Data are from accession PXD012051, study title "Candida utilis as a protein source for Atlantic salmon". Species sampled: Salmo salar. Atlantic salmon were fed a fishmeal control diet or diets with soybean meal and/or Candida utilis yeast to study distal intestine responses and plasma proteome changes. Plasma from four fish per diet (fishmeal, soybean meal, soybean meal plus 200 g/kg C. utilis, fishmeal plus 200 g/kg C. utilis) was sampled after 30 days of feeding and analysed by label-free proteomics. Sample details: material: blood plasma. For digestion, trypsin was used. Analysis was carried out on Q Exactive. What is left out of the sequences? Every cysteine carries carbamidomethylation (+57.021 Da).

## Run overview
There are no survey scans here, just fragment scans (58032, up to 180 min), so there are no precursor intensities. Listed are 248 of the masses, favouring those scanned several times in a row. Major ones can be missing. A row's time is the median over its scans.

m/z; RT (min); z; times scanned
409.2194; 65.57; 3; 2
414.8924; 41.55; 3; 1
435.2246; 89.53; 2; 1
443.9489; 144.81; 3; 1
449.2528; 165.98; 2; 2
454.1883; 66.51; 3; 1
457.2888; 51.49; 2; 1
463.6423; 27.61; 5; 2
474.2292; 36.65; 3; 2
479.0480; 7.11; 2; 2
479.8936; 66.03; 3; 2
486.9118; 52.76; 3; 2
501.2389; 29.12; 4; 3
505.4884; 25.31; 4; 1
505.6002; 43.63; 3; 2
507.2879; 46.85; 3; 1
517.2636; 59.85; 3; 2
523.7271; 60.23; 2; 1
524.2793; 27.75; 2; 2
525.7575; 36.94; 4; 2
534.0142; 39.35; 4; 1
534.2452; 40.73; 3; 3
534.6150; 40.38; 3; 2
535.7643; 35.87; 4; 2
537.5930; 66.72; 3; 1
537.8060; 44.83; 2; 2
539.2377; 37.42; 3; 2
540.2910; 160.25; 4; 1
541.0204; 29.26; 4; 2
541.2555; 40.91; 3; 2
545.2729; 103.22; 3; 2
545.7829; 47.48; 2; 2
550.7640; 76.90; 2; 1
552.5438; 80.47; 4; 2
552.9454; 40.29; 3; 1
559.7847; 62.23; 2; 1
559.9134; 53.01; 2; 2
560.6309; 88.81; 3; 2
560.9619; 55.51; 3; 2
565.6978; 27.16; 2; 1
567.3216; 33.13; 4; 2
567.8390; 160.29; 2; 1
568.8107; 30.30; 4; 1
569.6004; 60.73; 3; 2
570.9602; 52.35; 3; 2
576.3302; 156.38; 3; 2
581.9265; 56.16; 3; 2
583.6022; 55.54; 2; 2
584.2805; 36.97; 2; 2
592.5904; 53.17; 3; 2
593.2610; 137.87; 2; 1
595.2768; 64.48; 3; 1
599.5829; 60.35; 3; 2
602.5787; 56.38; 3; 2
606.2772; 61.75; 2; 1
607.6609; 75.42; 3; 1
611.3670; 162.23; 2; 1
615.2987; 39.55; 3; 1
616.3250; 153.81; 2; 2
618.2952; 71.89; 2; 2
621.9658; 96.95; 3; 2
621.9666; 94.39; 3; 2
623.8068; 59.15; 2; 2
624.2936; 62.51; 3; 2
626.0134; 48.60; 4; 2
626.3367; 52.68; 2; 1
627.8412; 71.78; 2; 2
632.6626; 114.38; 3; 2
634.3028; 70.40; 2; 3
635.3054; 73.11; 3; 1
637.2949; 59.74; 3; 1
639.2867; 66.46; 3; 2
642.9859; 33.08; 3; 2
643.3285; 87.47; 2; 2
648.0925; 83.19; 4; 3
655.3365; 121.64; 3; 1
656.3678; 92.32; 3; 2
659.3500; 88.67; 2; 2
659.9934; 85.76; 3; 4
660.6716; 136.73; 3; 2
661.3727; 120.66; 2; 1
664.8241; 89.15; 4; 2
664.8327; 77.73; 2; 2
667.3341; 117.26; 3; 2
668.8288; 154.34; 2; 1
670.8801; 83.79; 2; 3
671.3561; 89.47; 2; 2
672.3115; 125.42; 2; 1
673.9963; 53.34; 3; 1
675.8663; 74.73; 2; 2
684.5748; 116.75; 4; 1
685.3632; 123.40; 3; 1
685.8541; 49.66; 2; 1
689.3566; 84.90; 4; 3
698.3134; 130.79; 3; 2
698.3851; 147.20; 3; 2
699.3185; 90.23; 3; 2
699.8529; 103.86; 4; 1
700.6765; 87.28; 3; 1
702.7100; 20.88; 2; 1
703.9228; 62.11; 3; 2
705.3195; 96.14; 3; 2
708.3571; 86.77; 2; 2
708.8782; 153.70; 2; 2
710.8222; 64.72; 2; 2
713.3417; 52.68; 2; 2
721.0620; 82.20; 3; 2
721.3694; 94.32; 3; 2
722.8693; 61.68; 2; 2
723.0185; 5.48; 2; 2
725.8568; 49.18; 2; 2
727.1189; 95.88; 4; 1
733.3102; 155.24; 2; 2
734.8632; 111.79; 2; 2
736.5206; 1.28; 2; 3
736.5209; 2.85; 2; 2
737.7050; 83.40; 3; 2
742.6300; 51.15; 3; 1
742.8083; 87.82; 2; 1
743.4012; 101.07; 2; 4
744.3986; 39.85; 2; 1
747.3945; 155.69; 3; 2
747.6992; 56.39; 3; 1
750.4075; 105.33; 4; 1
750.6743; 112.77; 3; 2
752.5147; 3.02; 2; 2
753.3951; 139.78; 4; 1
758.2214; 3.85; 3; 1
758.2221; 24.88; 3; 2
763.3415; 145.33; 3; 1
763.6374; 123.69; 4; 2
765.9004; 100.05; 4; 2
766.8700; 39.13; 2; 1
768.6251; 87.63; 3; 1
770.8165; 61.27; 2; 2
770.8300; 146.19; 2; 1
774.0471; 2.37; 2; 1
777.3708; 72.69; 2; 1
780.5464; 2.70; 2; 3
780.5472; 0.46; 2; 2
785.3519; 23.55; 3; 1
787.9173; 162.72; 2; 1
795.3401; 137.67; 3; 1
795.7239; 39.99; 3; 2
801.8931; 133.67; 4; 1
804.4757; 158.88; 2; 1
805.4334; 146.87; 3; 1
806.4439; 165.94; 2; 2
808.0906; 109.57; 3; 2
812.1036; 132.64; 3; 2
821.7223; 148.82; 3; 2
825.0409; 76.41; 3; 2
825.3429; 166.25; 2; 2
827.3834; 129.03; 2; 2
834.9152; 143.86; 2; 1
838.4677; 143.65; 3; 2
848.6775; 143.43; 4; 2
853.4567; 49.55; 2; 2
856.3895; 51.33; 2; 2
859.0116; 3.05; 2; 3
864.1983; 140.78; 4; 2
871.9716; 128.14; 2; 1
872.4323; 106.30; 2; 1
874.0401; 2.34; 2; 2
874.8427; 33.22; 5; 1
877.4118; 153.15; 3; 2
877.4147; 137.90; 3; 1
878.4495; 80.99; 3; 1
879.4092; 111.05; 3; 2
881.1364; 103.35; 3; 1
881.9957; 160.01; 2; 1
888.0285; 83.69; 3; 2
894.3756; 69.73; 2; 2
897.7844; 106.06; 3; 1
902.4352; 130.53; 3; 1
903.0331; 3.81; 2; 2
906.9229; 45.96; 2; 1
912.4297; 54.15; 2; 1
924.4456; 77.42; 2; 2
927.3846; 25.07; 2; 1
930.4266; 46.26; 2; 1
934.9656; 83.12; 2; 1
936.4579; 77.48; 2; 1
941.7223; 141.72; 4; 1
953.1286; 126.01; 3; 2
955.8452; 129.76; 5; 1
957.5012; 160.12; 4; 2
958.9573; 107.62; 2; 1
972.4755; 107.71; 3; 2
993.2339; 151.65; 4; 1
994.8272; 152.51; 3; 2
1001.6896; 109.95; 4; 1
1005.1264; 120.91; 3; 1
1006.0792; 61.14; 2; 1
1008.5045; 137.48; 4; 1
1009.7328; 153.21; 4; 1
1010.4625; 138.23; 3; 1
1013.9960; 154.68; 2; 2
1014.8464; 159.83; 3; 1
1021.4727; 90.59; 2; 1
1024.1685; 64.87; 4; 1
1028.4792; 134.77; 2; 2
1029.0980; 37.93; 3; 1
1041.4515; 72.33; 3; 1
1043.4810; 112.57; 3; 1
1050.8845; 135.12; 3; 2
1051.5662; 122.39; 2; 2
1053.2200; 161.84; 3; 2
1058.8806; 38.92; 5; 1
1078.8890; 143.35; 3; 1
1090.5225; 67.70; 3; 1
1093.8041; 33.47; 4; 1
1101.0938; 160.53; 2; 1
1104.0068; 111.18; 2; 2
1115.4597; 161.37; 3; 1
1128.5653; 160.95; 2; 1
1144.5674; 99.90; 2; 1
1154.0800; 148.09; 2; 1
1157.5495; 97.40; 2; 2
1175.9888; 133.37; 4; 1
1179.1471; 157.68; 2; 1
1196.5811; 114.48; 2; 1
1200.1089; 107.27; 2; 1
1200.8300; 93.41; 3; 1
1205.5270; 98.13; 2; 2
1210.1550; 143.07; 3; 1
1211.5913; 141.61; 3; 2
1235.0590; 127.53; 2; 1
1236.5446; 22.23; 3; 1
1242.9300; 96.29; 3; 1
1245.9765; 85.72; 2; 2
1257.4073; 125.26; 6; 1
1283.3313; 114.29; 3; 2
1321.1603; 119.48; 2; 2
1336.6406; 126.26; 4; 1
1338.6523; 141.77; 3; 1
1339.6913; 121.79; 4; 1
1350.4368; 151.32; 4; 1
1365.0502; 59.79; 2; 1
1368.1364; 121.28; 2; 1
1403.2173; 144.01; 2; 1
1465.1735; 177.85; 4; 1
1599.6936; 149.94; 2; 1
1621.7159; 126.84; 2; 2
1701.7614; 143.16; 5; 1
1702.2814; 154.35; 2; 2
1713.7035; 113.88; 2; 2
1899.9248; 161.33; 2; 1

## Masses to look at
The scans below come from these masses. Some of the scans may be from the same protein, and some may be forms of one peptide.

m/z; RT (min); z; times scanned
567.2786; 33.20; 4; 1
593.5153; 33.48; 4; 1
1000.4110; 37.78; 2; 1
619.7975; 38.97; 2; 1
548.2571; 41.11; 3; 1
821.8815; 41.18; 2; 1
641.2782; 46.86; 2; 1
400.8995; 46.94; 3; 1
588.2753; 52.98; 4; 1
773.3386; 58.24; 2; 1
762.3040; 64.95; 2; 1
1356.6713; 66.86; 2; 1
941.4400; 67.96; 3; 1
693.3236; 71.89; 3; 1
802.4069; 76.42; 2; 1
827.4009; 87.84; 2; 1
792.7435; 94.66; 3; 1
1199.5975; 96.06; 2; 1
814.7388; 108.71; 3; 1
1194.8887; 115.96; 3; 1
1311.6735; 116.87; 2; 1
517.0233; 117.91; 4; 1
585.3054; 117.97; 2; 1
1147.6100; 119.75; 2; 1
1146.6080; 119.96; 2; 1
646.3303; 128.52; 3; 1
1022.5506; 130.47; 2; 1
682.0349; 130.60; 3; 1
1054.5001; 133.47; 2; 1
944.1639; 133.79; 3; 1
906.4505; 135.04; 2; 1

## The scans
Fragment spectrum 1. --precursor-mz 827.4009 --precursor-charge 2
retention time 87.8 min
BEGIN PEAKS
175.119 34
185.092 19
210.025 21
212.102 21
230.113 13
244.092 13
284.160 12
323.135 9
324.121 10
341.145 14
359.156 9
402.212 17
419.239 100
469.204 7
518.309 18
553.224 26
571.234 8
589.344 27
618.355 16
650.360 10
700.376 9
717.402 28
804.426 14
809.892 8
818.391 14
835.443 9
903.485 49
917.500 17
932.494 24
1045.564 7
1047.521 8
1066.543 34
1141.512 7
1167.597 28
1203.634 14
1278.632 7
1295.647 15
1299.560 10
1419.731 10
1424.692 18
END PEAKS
First choice: QTEQTYWQAVPFR, 99%
Identified fragments:
175.119: y1
212.102: b2-H2O
230.113: b2
341.145: b3-H2O
359.156: b3
402.212: y3-NH3
419.239: y3
469.204: b4-H2O
518.309: y4
571.234: b5-NH3
589.344: y5
700.376: y6-NH3
717.402: y6
818.391: precursor-H2O^2
903.485: y7
1066.543: y8
1167.597: y9
1278.632: y10-NH3
1295.647: y10
1424.692: y11

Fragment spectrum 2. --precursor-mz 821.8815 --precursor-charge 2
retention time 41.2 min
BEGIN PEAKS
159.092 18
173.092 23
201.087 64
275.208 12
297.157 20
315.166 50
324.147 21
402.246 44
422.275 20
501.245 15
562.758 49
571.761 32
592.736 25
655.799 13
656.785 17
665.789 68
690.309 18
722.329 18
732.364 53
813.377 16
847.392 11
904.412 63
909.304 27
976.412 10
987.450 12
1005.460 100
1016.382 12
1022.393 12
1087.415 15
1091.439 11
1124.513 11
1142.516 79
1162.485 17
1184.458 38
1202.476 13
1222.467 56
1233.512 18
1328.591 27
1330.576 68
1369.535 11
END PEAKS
First choice: NSLWHTGDTNDQVR, 99%
Identified fragments:
159.092: imm W
297.157: b3-H2O
315.166: b3
324.147: int(WH)
402.246: y3
501.245: b4
562.758: y10-H2O^2
571.761: y10^2
655.799: y11-H2O^2
722.329: b6-NH3
732.364: y6
847.392: y7
904.412: y8
987.450: y9-H2O
1005.460: y9
1124.513: y10-H2O
1142.516: y10
1328.591: y11

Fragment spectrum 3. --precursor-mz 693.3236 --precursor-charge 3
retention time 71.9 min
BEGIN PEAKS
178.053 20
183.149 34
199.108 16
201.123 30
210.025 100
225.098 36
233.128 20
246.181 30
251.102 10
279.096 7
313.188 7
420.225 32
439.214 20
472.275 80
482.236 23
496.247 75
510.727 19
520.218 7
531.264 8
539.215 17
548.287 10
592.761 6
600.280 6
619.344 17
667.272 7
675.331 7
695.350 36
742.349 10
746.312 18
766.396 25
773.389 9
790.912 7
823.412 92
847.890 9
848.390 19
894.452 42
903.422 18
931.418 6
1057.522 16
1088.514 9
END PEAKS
First choice: unassigned

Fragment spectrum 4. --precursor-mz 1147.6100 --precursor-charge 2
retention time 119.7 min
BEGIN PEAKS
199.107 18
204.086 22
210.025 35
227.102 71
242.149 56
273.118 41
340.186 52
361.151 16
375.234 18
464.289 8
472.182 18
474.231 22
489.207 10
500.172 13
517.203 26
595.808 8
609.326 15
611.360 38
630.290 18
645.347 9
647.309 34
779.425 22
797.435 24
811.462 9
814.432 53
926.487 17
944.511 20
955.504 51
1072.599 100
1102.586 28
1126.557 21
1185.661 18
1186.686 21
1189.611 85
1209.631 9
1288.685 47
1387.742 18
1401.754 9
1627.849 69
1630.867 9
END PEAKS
First choice: IQYSITGTGADLPPVGIFTVDK with an M+2 precursor, 60%
Identified fragments:
242.149: b2
474.231: b4-H2O
609.326: y5
779.425: y7
944.511: y19^2
1072.599: y10

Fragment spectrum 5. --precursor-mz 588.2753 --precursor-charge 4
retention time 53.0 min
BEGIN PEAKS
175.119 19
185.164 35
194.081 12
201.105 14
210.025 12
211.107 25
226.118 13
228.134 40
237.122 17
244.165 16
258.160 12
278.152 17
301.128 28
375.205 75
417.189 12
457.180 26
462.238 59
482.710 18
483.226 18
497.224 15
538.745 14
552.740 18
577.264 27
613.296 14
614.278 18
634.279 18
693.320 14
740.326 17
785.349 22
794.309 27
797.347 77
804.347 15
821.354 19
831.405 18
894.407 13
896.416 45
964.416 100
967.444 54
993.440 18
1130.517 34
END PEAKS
First choice: VQATYNKDYHYAVGYDSPMK, 99%
Identified fragments:
211.107: b2-NH3
228.134: b2
278.152: y2
301.128: int(YH)
375.205: y3
462.238: y4
577.264: y5
740.326: y6
797.347: y7
894.407: y15^2
896.416: y8
1130.517: y10

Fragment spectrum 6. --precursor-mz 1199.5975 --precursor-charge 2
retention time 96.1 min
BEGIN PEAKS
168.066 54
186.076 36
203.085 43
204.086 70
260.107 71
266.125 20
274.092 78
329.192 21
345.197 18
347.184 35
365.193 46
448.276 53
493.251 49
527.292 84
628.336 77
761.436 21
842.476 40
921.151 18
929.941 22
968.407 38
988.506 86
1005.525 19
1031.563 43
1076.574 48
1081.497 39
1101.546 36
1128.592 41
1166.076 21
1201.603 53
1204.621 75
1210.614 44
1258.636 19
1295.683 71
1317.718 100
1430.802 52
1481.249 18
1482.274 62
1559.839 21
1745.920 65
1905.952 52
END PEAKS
First choice: LNHQCWEILQAYTITPTPGR, 99%
Identified fragments:
266.125: int(HQ)
329.192: y3
347.184: b3-H2O
365.193: b3
493.251: b4
527.292: y5
628.336: y6
842.476: y8
968.407: b7
988.506: y9-NH3
1005.525: y9
1076.574: y10
1081.497: b8
1204.621: y11
1317.718: y12
1430.802: y13
1559.839: y14
1745.920: y15
1905.952: y16

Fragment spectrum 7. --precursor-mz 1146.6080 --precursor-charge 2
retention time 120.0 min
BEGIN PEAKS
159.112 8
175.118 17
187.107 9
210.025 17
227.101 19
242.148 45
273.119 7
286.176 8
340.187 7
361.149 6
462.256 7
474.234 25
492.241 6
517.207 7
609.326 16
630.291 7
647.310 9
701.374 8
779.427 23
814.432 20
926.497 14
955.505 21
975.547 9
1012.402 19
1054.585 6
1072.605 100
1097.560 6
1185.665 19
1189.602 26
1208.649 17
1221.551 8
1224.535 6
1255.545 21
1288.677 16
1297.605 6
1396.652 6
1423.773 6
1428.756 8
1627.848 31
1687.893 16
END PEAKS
First choice: IQYSITGTGADLPPVGIFTVDK, 90%
Identified fragments:
242.148: b2
462.256: y4
474.234: b4-H2O
492.241: b4
609.326: y5
779.427: y7
975.547: y9
1054.585: y10-H2O
1072.605: y10
1185.665: y11
1428.756: y14
1687.893: y17

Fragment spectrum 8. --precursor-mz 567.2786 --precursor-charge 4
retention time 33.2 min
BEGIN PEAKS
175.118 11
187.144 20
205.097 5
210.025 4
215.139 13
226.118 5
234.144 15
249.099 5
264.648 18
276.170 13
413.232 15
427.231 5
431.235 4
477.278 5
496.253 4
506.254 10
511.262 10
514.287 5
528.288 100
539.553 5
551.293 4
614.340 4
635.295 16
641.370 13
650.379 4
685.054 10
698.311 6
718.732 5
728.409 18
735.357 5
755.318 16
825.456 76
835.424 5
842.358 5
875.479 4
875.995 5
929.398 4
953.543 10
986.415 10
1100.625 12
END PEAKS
First choice: NSEHPFPHDKLQTVENSASK with an M+1 precursor, 60%
Identified fragments:
234.144: y2
506.254: y5
635.295: y6
835.424: y8
929.398: b8-NH3

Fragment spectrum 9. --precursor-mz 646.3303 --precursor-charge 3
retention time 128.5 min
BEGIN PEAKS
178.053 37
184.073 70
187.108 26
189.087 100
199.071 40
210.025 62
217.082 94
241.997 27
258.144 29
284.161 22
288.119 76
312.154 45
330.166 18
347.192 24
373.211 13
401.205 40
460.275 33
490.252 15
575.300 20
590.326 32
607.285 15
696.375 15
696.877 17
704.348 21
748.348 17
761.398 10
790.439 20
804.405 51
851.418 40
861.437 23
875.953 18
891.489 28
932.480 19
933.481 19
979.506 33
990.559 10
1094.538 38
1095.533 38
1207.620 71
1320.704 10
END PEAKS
First choice: DTLSEAILDKFEDLAEK, 99%
Identified fragments:
189.087: a2
199.071: b2-H2O
217.082: b2
258.144: y2-H2O
288.119: int(SEA)
312.154: b3-H2O
330.166: b3
347.192: y3
401.205: int(LSEA)
460.275: y4
490.252: y8^2
575.300: y5
696.375: y12^2
696.877: y12^2 M+1
704.348: y6
804.405: y14^2
851.418: y7
979.506: y8
1094.538: y9
1095.533: y9 M+1
1207.620: y10
1320.704: y11

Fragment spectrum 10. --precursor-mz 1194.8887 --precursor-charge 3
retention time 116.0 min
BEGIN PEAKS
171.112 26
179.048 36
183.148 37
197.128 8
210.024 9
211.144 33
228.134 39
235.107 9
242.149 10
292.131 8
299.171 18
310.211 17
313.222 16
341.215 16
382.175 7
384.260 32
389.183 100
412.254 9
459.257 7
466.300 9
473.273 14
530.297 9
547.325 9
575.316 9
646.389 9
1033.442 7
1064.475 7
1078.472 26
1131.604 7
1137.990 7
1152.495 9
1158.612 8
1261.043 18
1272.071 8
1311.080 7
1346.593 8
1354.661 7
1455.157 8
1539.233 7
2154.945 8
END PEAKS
First choice: GLGLAYVFAFPNYSHCESVDKDHVINCVPIC with an M+1 precursor, 60%; alternatively GLGLAYVFAFPN[Deamidated]YSHCESVDKDHVINCVPIC, 25%
The 1 Da shift has two readings: isotope or deamidation.
Identified fragments, taking the likeliest candidate:
171.112: b2
179.048: y1
183.148: int(PI-CO)
197.128: int(VP)
211.144: int(PI)
228.134: b3
235.107: int(AY)
242.149: int(GLA)
292.131: y2
310.211: int(VPI)
313.222: a4
341.215: b4
384.260: a5
389.183: y3
412.254: b5
547.325: a6
575.316: b6
1354.661: y11

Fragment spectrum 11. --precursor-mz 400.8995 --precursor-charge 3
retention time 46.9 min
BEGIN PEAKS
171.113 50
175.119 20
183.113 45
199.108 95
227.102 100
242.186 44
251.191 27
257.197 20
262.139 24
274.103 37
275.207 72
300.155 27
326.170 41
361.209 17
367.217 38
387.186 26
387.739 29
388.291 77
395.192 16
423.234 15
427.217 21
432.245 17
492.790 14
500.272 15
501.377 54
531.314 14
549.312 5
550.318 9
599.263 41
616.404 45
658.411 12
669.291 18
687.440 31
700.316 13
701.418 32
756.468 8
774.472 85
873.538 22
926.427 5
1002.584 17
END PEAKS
First choice: TPEVSADLLKK, 99%
Identified fragments:
171.113: a2
199.108: b2
227.102: int(PE)
242.186: int(LK)
251.191: y4^2
257.197: y2-H2O
274.103: int(SAD)
275.207: y2
300.155: a3
326.170: int(PEV)
367.217: y10^3
387.186: int(EVSA)
387.739: y7^2
388.291: y3
427.217: b4
492.790: y9-H2O^2
501.377: y4
550.318: y10^2
599.263: int(PEVSAD)
616.404: y5
687.440: y6
700.316: b7
756.468: y7-H2O
774.472: y7
873.538: y8
1002.584: y9

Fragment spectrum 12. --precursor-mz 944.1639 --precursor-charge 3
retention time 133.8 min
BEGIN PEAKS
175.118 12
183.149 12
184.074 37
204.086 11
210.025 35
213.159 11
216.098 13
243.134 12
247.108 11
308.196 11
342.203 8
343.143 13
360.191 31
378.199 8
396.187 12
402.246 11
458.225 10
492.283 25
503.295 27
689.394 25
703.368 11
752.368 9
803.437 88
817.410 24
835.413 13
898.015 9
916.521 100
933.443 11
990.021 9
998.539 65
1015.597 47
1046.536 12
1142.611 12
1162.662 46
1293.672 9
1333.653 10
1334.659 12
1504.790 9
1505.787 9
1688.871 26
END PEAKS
First choice: YTILSQEPPLPSPNMFVINSVTGGIR, 90%
Identified fragments:
175.118: y1
213.159: int(VI)
216.098: int(SQ)
247.108: b2-H2O
308.196: int(PPL)
343.143: int(PNM)
360.191: b3-H2O
378.199: b3
396.187: int(PSPN)
402.246: y4
458.225: int(LSQE)
492.283: int(PPLPS)
503.295: y5
689.394: y7
803.437: y8
817.410: b7-H2O
835.413: b7
916.521: y9
990.021: y19-NH3^2
998.539: y19^2
1015.597: y10
1142.611: b10
1162.662: y11
1504.790: y14
1505.787: y14 M+1
1688.871: y16

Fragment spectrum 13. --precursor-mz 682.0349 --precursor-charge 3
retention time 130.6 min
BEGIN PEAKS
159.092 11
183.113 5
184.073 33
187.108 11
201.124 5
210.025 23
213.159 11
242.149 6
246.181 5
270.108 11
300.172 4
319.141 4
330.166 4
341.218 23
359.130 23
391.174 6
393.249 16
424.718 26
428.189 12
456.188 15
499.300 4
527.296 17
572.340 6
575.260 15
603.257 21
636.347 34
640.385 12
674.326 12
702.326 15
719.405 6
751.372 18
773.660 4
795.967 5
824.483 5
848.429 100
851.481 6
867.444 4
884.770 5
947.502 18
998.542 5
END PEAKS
First choice: VIQWLQTEVVPDGWFVK, 99%
Identified fragments:
159.092: imm W
213.159: b2
242.149: int(IQ)
246.181: y2
270.108: int(PDG)
300.172: int(WL)
330.166: int(TEV)
341.218: b3
391.174: int(GWF)
393.249: y3
424.718: y7^2
456.188: int(PDGW)
499.300: a4
527.296: b4
603.257: int(PDGWF)
636.347: y5
640.385: b5
702.326: int(PDGWFV)
751.372: y6
848.429: y7
851.481: b7-H2O
947.502: y8

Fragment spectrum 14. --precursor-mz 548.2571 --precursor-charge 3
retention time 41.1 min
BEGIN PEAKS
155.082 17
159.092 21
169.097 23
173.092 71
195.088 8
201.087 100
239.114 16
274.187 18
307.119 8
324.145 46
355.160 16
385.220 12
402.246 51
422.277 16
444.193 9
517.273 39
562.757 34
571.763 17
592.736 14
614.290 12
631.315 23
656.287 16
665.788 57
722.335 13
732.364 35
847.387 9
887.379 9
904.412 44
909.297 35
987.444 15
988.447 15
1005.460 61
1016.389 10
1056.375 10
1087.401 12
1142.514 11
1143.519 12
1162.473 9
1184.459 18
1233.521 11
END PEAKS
The same neutral mass as scan 2, at another charge and at about the same time. Recurring here: scan 2's y3, y6, y7, y8, y9, y10 and y10^2.
First choice: NSLWHTGDTNDQVR, 99%
Identified fragments:
159.092: imm W
239.114: int(HT)
274.187: y2
324.145: int(WH)
385.220: y3-NH3
402.246: y3
444.193: y8-NH3^2
517.273: y4
562.757: y10-H2O^2
571.763: y10^2
614.290: y5-NH3
631.315: y5
656.287: y11-NH3^2
732.364: y6
847.387: y7
887.379: y8-NH3
904.412: y8
987.444: y9-H2O
988.447: y9-H2O M+1
1005.460: y9
1142.514: y10
1143.519: y10 M+1

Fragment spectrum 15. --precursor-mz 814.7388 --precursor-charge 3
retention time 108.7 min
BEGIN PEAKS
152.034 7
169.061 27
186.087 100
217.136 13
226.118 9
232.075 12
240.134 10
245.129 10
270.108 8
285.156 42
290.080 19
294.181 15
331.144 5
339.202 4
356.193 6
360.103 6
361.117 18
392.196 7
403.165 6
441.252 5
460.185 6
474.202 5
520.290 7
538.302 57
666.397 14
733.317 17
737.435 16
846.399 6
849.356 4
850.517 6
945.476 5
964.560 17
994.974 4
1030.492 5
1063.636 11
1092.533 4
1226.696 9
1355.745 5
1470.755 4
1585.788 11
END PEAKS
First choice: GQVVACEIDDEYVNIAKPFFK, 99%
Identified fragments:
169.061: b2-NH3
186.087: b2
232.075: int(AC)
245.129: int(PF)
285.156: b3
290.080: int(CE)
294.181: y2
331.144: int(VAC)
360.103: int(DDE)
361.117: int(ACE)
392.196: int(PFF)
403.165: int(CEI)
441.252: y3
460.185: int(VACE)
474.202: int(ACEI)
520.290: y4-H2O
538.302: y4
666.397: y5
737.435: y6
850.517: y7
964.560: y8
1063.636: y9
1226.696: y10
1355.745: y11
1470.755: y12
1585.788: y13

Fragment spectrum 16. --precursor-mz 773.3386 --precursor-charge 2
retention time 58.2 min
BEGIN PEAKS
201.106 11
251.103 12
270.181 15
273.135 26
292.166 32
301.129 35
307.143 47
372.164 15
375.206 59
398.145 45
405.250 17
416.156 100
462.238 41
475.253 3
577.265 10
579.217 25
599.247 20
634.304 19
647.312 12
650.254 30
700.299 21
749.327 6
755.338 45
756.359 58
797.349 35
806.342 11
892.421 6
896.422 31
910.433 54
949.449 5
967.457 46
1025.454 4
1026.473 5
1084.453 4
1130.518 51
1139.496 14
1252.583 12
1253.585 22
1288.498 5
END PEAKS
Against scan 5, this peptide measures about 804.41 Da lighter. The peaks in common include scan 5's y3, y4, y5, y7, y8 and y10.
First choice: DYHYAVGYDSPMK, 99%
Identified fragments:
251.103: a2
273.135: int(YH-CO)
301.129: int(YH)
372.164: int(HYA)
375.206: y3
398.145: b3-H2O
416.156: b3
462.238: y4
577.265: y5
579.217: b4
650.254: b5
749.327: b6
797.349: y7
806.342: b7
896.422: y8
949.449: y9-H2O
967.457: y9
1130.518: y10
Another precursor seems to contribute: YKINDPLTYECK, 2+, precursor 772.38. Ions: b2 292.166, y2 307.143, b3 405.250, y4 599.247, y5 700.299, y7 910.433, y8 1025.454, y9 1139.496, y10 1252.583

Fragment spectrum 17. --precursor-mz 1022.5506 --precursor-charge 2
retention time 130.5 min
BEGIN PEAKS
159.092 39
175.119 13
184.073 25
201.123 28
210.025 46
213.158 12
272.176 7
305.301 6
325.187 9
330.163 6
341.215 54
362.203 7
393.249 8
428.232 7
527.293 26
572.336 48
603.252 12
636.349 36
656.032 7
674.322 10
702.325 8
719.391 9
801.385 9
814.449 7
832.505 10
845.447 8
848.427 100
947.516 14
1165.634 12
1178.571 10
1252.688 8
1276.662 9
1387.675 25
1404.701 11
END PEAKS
The same neutral mass as scan 13, in a different charge state and at about the same time. The peaks in common include scan 13's b2, b3, b4, y3, y5, y7 and y8.
First choice: VIQWLQTEVVPDGWFVK, 99%
Identified fragments:
159.092: imm W
213.158: b2
330.163: int(TEV)
341.215: b3
393.249: y3
527.293: b4
603.252: int(PDGWF)
636.349: y5
702.325: int(PDGWFV)
848.427: y7
947.516: y8
1276.662: y11
1387.675: y12-NH3
1404.701: y12

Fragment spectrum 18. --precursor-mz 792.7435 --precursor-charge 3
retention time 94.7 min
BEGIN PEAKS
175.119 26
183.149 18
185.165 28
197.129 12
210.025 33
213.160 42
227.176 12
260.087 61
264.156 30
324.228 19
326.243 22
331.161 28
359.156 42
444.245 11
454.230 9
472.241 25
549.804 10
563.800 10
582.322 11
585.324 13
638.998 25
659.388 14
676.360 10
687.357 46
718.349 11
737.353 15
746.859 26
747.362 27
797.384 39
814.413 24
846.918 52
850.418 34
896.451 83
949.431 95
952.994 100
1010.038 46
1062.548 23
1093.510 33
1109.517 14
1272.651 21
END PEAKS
First choice: SGDVIIVVTGWRPGPGYTNTMR, 90%
Identified fragments:
175.119: y1
185.165: int(VI-CO)
213.160: int(VI)
227.176: int(II)
260.087: b3
326.243: int(VII)
331.161: a4
359.156: b4
444.245: a5
454.230: b5-H2O
472.241: b5
585.324: b6
718.349: y12^2
746.859: y13^2
747.362: y13^2 M+1
797.384: y14^2
846.918: y15^2
896.451: y16^2
952.994: y17^2
1093.510: y10

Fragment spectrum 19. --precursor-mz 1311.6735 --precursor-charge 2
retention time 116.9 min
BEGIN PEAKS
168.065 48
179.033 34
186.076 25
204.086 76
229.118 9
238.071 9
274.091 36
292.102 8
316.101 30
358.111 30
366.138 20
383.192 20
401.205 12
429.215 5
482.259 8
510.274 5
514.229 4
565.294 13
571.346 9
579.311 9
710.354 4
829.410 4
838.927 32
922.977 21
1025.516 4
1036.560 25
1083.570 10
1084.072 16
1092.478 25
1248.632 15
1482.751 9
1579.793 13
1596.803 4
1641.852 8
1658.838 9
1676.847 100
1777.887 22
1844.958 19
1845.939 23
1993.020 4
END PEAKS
First choice: VEATVMTLTPPSFPDTALSVSTTTR, 90%
Identified fragments:
229.118: b2
383.192: b4-H2O
401.205: b4
429.215: int(PPSF)
482.259: b5-H2O
565.294: y5
838.927: y16^2
1036.560: y10
1248.632: y12
1482.751: y14
1579.793: y15
1658.838: y16-H2O
1676.847: y16
1777.887: y17

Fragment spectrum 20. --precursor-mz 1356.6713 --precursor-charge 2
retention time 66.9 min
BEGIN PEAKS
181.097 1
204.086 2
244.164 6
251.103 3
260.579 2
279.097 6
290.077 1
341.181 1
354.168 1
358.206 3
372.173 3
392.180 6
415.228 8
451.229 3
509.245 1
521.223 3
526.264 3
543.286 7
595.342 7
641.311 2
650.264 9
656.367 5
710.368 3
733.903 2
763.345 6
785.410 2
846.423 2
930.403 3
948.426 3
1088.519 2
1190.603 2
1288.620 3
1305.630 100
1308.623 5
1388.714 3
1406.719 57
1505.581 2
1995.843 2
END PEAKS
First choice: not identified

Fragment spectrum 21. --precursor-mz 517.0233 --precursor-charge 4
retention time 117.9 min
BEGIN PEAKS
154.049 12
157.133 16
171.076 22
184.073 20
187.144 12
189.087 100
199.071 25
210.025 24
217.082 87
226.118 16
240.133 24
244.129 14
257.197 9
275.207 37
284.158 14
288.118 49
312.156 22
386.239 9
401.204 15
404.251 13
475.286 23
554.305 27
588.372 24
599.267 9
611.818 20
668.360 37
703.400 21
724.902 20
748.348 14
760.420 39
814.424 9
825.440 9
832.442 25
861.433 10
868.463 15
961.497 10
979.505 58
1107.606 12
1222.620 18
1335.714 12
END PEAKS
Relative to scan 9, this peptide measures about 128.10 Da heavier. Shared peaks include scan 9's b2. Moved by the same mass: that scan's y3 to 475.286 (y4 here), y4 to 588.372 (y5 here), y5 to 703.400 (y6 here), y6 to 832.442 (y7 here), y7 to 979.505 (y8 here).
First choice: DTLSEAILDKFEDLAEKK, 99%
Identified fragments:
189.087: a2
199.071: b2-H2O
217.082: b2
244.129: int(DK)
257.197: y2-H2O
275.207: y2
288.118: int(SEA)
312.156: b3-H2O
386.239: y3-H2O
401.204: int(LSEA)
404.251: y3
475.286: y4
554.305: y9^2
588.372: y5
599.267: b6-H2O
611.818: y10^2
668.360: y11^2
703.400: y6
724.902: y12^2
760.420: y13^2
814.424: y7-H2O
825.440: b8-H2O
832.442: y7
868.463: y15^2
961.497: y8-H2O
979.505: y8
1107.606: y9
1222.620: y10
1335.714: y11

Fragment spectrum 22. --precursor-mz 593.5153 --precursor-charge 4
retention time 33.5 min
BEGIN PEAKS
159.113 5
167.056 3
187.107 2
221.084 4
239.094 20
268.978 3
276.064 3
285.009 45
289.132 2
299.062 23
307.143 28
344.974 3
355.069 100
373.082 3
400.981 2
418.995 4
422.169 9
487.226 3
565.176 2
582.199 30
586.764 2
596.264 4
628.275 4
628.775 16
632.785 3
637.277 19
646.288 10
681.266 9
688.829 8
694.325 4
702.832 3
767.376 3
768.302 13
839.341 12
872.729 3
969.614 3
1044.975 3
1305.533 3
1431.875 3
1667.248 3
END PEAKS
First choice: VSDNQGLHHDSTIQASVCDCK, 90%
Identified fragments:
159.113: a2
187.107: b2
289.132: y2-H2O
307.143: y2
422.169: y3
565.176: y4-NH3
582.199: y4
586.764: b11-H2O^2
637.277: b12-H2O^2
646.288: b12^2
681.266: y5
694.325: b13-NH3^2
702.832: b13^2
768.302: y6
839.341: y7

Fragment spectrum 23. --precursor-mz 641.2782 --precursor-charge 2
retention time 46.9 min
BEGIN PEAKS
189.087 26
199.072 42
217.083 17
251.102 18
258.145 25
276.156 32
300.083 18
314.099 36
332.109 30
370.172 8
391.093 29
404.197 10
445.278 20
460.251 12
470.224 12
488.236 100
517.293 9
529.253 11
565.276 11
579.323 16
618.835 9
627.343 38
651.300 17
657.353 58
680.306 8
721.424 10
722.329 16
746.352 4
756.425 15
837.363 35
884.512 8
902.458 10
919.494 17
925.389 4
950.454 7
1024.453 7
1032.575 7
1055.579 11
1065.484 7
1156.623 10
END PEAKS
First choice: DTDIDAYPDEK, 99%
Identified fragments:
189.087: a2
199.072: b2-H2O
217.083: b2
258.145: y2-H2O
276.156: y2
314.099: b3-H2O
332.109: b3
470.224: y4-H2O
488.236: y4
651.300: y5
722.329: y6
837.363: y7
950.454: y8
1065.484: y9
Another precursor seems to contribute: DCDYLPTGNKVPRPCK, 3+, precursor 640.64. Ions: b3 391.093, y3 404.197, y5 657.353, y6 756.425, y7 884.512, y9 1055.579, y10 1156.623

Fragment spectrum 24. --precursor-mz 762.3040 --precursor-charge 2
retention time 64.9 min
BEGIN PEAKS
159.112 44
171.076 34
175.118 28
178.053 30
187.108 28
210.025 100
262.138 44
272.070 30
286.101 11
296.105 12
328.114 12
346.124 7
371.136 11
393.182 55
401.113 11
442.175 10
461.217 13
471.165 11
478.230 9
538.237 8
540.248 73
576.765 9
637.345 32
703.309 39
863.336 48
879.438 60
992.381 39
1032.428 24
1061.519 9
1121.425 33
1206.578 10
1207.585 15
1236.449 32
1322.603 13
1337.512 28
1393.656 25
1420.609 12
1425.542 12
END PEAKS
First choice: VSTDEECYFMDK, 99%
Identified fragments:
159.112: a2
187.108: b2
262.138: y2
328.114: int(TDE-H2O)
346.124: int(TDE)
393.182: y3
442.175: int(YFM)
471.165: int(CYF)
540.248: y4
703.309: y5
863.336: y6
992.381: y7
1121.425: y8
1236.449: y9
1337.512: y10

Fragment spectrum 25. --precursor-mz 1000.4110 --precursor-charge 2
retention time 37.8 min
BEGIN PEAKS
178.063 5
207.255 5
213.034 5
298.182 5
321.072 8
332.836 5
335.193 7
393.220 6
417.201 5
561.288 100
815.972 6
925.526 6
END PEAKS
First choice: CCNTDLCNSQSVPESTK, 60%
Identified fragments:
321.072: b2
335.193: y3
561.288: y5

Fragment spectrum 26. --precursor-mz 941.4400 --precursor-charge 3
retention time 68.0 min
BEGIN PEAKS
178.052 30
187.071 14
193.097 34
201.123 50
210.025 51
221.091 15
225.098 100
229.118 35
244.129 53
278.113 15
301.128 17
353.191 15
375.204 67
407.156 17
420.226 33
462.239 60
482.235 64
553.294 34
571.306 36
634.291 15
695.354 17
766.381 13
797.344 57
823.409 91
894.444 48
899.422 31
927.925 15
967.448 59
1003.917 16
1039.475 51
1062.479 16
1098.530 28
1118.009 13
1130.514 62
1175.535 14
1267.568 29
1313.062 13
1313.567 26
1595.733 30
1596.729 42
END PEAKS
First choice: DLDKVQATYNKDYHYAVGYDSPMK with an M+1 precursor, 85%
Identified fragments:
201.123: a2
229.118: b2
375.204: y3
462.239: y4
553.294: b5-H2O
571.306: b5
634.291: y11^2
797.344: y7
927.925: b15^2
967.448: y9
1130.514: y10
1175.535: y20^2
1267.568: y11

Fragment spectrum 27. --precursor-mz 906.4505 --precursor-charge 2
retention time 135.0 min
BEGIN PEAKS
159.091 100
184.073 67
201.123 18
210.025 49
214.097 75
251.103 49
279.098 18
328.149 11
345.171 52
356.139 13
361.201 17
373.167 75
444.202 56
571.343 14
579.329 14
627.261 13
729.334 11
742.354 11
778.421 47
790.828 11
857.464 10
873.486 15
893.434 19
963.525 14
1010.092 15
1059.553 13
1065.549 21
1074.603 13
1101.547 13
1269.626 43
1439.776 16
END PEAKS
First choice: WWAVGFATN[Deamidated]AQWFVK, 95%
Identified fragments:
159.091: imm W
345.171: a2
373.167: b2
444.202: b3
579.329: y4
778.421: y6
893.434: y7
1065.549: y9
1269.626: y11

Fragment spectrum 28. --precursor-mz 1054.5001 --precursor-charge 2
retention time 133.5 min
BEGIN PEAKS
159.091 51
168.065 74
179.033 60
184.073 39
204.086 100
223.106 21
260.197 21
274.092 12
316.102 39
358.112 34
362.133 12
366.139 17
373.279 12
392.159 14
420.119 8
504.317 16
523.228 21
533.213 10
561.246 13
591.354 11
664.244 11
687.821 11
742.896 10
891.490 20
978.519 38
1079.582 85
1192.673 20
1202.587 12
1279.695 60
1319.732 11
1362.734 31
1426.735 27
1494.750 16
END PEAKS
First choice: SYGGWMM[Oxidation]SLTSSVNSMLLK, 95%
Identified fragments:
159.091: imm W
223.106: a2
260.197: y2
373.279: y3
504.317: y4
533.213: b5-H2O
591.354: y5
664.244: b6-H2O
891.490: y8
978.519: y9
1079.582: y10
1192.673: y11
1279.695: y12
1362.734: y13-CH4SO
1426.735: y13

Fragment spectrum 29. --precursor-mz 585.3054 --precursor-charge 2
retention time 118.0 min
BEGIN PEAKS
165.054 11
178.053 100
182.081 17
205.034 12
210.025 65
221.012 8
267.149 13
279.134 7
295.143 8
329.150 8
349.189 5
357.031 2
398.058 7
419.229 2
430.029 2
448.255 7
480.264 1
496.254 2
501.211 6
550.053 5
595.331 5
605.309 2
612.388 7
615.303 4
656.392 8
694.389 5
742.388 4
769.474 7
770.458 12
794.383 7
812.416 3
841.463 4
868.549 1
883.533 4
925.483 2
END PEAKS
First choice: GKYVVFFFY, 85%
Identified fragments:
182.081: y1
329.150: y2
349.189: b3
448.255: b4
694.389: b6
841.463: b7

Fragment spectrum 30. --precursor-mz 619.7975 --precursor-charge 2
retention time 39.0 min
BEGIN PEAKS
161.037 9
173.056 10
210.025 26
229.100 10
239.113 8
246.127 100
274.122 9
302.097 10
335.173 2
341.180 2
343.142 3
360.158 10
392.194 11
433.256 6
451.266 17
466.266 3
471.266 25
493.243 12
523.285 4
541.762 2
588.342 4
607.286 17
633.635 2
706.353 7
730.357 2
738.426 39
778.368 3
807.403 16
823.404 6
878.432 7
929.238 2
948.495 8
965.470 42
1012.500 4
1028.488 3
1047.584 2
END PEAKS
First choice: CISATVNTGGMK, 99%
Identified fragments:
246.127: a2
274.122: b2
335.173: y3
343.142: b3-H2O
392.194: y4
493.243: y5
607.286: y6
706.353: y7
807.403: y8
878.432: y9
965.470: y10

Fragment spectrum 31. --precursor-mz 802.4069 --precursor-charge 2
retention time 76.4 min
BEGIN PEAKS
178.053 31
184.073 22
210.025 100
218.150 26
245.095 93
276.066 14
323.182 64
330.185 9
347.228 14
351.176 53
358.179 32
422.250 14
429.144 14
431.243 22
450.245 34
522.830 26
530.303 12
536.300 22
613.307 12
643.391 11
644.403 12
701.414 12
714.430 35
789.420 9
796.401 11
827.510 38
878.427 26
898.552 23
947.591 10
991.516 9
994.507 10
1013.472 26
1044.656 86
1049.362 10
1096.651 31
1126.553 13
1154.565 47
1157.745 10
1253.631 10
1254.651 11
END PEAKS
First choice: VGGHVYIDDGLMSLK, 90%
Identified fragments:
323.182: a4
347.228: y3
351.176: b4
422.250: a5
450.245: b5
613.307: b6
878.427: y8
991.516: y9
1013.472: b10
1126.553: b11
1154.565: y10
1253.631: y11

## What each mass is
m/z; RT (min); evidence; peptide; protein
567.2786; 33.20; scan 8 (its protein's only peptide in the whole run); NSEHPFPHDKLQTVENSASK with an M+1 precursor (uncertain); Olfactomedin-4 (A0A1S3MMF4), if the peptide is right (rests on one peptide)
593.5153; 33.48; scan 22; VSDNQGLHHDSTIQASVCDCK; Cadherin-1 (A0A1S3PUT7)
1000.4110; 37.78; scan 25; CCNTDLCNSQSVPESTK (uncertain); Urokinase plasminogen activator surface receptor isoform X1 (A0ABM3DDF9), if the peptide is right
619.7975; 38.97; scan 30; CISATVNTGGMK; Urokinase plasminogen activator surface receptor isoform X1 (A0ABM3DDF9)
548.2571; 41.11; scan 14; NSLWHTGDTNDQVR; thbs4a
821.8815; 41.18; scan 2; NSLWHTGDTNDQVR; thbs4a
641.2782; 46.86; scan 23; DTDIDAYPDEK; thbs4a
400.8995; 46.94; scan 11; TPEVSADLLKK; LIPO
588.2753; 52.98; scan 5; VQATYNKDYHYAVGYDSPMK; HEBP2
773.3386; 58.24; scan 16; DYHYAVGYDSPMK; HEBP2
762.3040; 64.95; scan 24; VSTDEECYFMDK; HEBP2
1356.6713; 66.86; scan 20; unknown; -
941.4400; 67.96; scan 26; DLDKVQATYNKDYHYAVGYDSPMK with an M+1 precursor; HEBP2
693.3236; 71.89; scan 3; unknown; -
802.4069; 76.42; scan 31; VGGHVYIDDGLMSLK; Pyruvate kinase (B5DGU1)
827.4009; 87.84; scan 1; QTEQTYWQAVPFR; thbs4a
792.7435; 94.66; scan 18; SGDVIIVVTGWRPGPGYTNTMR; Pyruvate kinase (B5DGU1)
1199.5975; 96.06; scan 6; LNHQCWEILQAYTITPTPGR; CO8G
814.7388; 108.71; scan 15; GQVVACEIDDEYVNIAKPFFK; Catechol O-methyltransferase domain-containing protein 1-like (A0A1S3N5N5)
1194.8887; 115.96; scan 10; GLGLAYVFAFPNYSHCESVDKDHVINCVPIC with an M+1 precursor (uncertain); CO8G
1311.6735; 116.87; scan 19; VEATVMTLTPPSFPDTALSVSTTTR; CO8G
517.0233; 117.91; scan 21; DTLSEAILDKFEDLAEKK; CO8G
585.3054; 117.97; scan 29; GKYVVFFFY; PRDX1
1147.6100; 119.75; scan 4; IQYSITGTGADLPPVGIFTVDK with an M+2 precursor (uncertain); Cadherin-1 (A0A1S3PUT7), if the peptide is right
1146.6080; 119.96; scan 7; IQYSITGTGADLPPVGIFTVDK; Cadherin-1 (A0A1S3PUT7)
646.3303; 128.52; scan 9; DTLSEAILDKFEDLAEK; CO8G
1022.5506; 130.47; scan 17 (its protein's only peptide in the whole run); VIQWLQTEVVPDGWFVK; Follistatin-related protein 1 (A0A1S3NY85) (rests on one peptide)
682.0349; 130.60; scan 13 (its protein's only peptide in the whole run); VIQWLQTEVVPDGWFVK; Follistatin-related protein 1 (A0A1S3NY85) (rests on one peptide)
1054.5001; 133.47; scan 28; SYGGWMM[Oxidation]SLTSSVNSMLLK; HEBP2
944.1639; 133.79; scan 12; YTILSQEPPLPSPNMFVINSVTGGIR; a variant or close relative of Cadherin-1 (A0A1S3PUT7)
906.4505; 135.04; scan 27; WWAVGFATN[Deamidated]AQWFVK; LIPO

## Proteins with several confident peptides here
- Scans 1, 2, 14 and 23: 3 peptides of Thrombospondin-4a (thbs4a, A0A1S3PF42). These scans cover residues 457-467, 804-816 and 840-853 of its 946 residues.
- Scans 5, 16, 24, 26 and 28: 5 peptides of Heme-binding protein 1 (HEBP2, B5XAZ1). These scans cover residues 58-69, 150-168 and 170-193 of its 215 residues.
- Scans 6, 9, 10, 19 and 21: 5 peptides of Complement component C8 gamma chain (CO8G, B9EM38). These scans cover residues 84-128 and 173-221 of its 221 residues.
- Scans 7, 12 and 22: 3 peptides of Cadherin-1 (LOC106587268, A0A1S3PUT7) or of its close relatives. Scan 4 may belong here too.
- Scans 11 and 27: 2 peptides of Lipocalin (LIPO, B5XGC5). These scans cover residues 35-49 and 144-154 of its 181 residues.
- Scans 18 and 31: 2 peptides of Pyruvate kinase (pk, B5DGU1). These scans cover residues 169-183 and 504-525 of its 530 residues.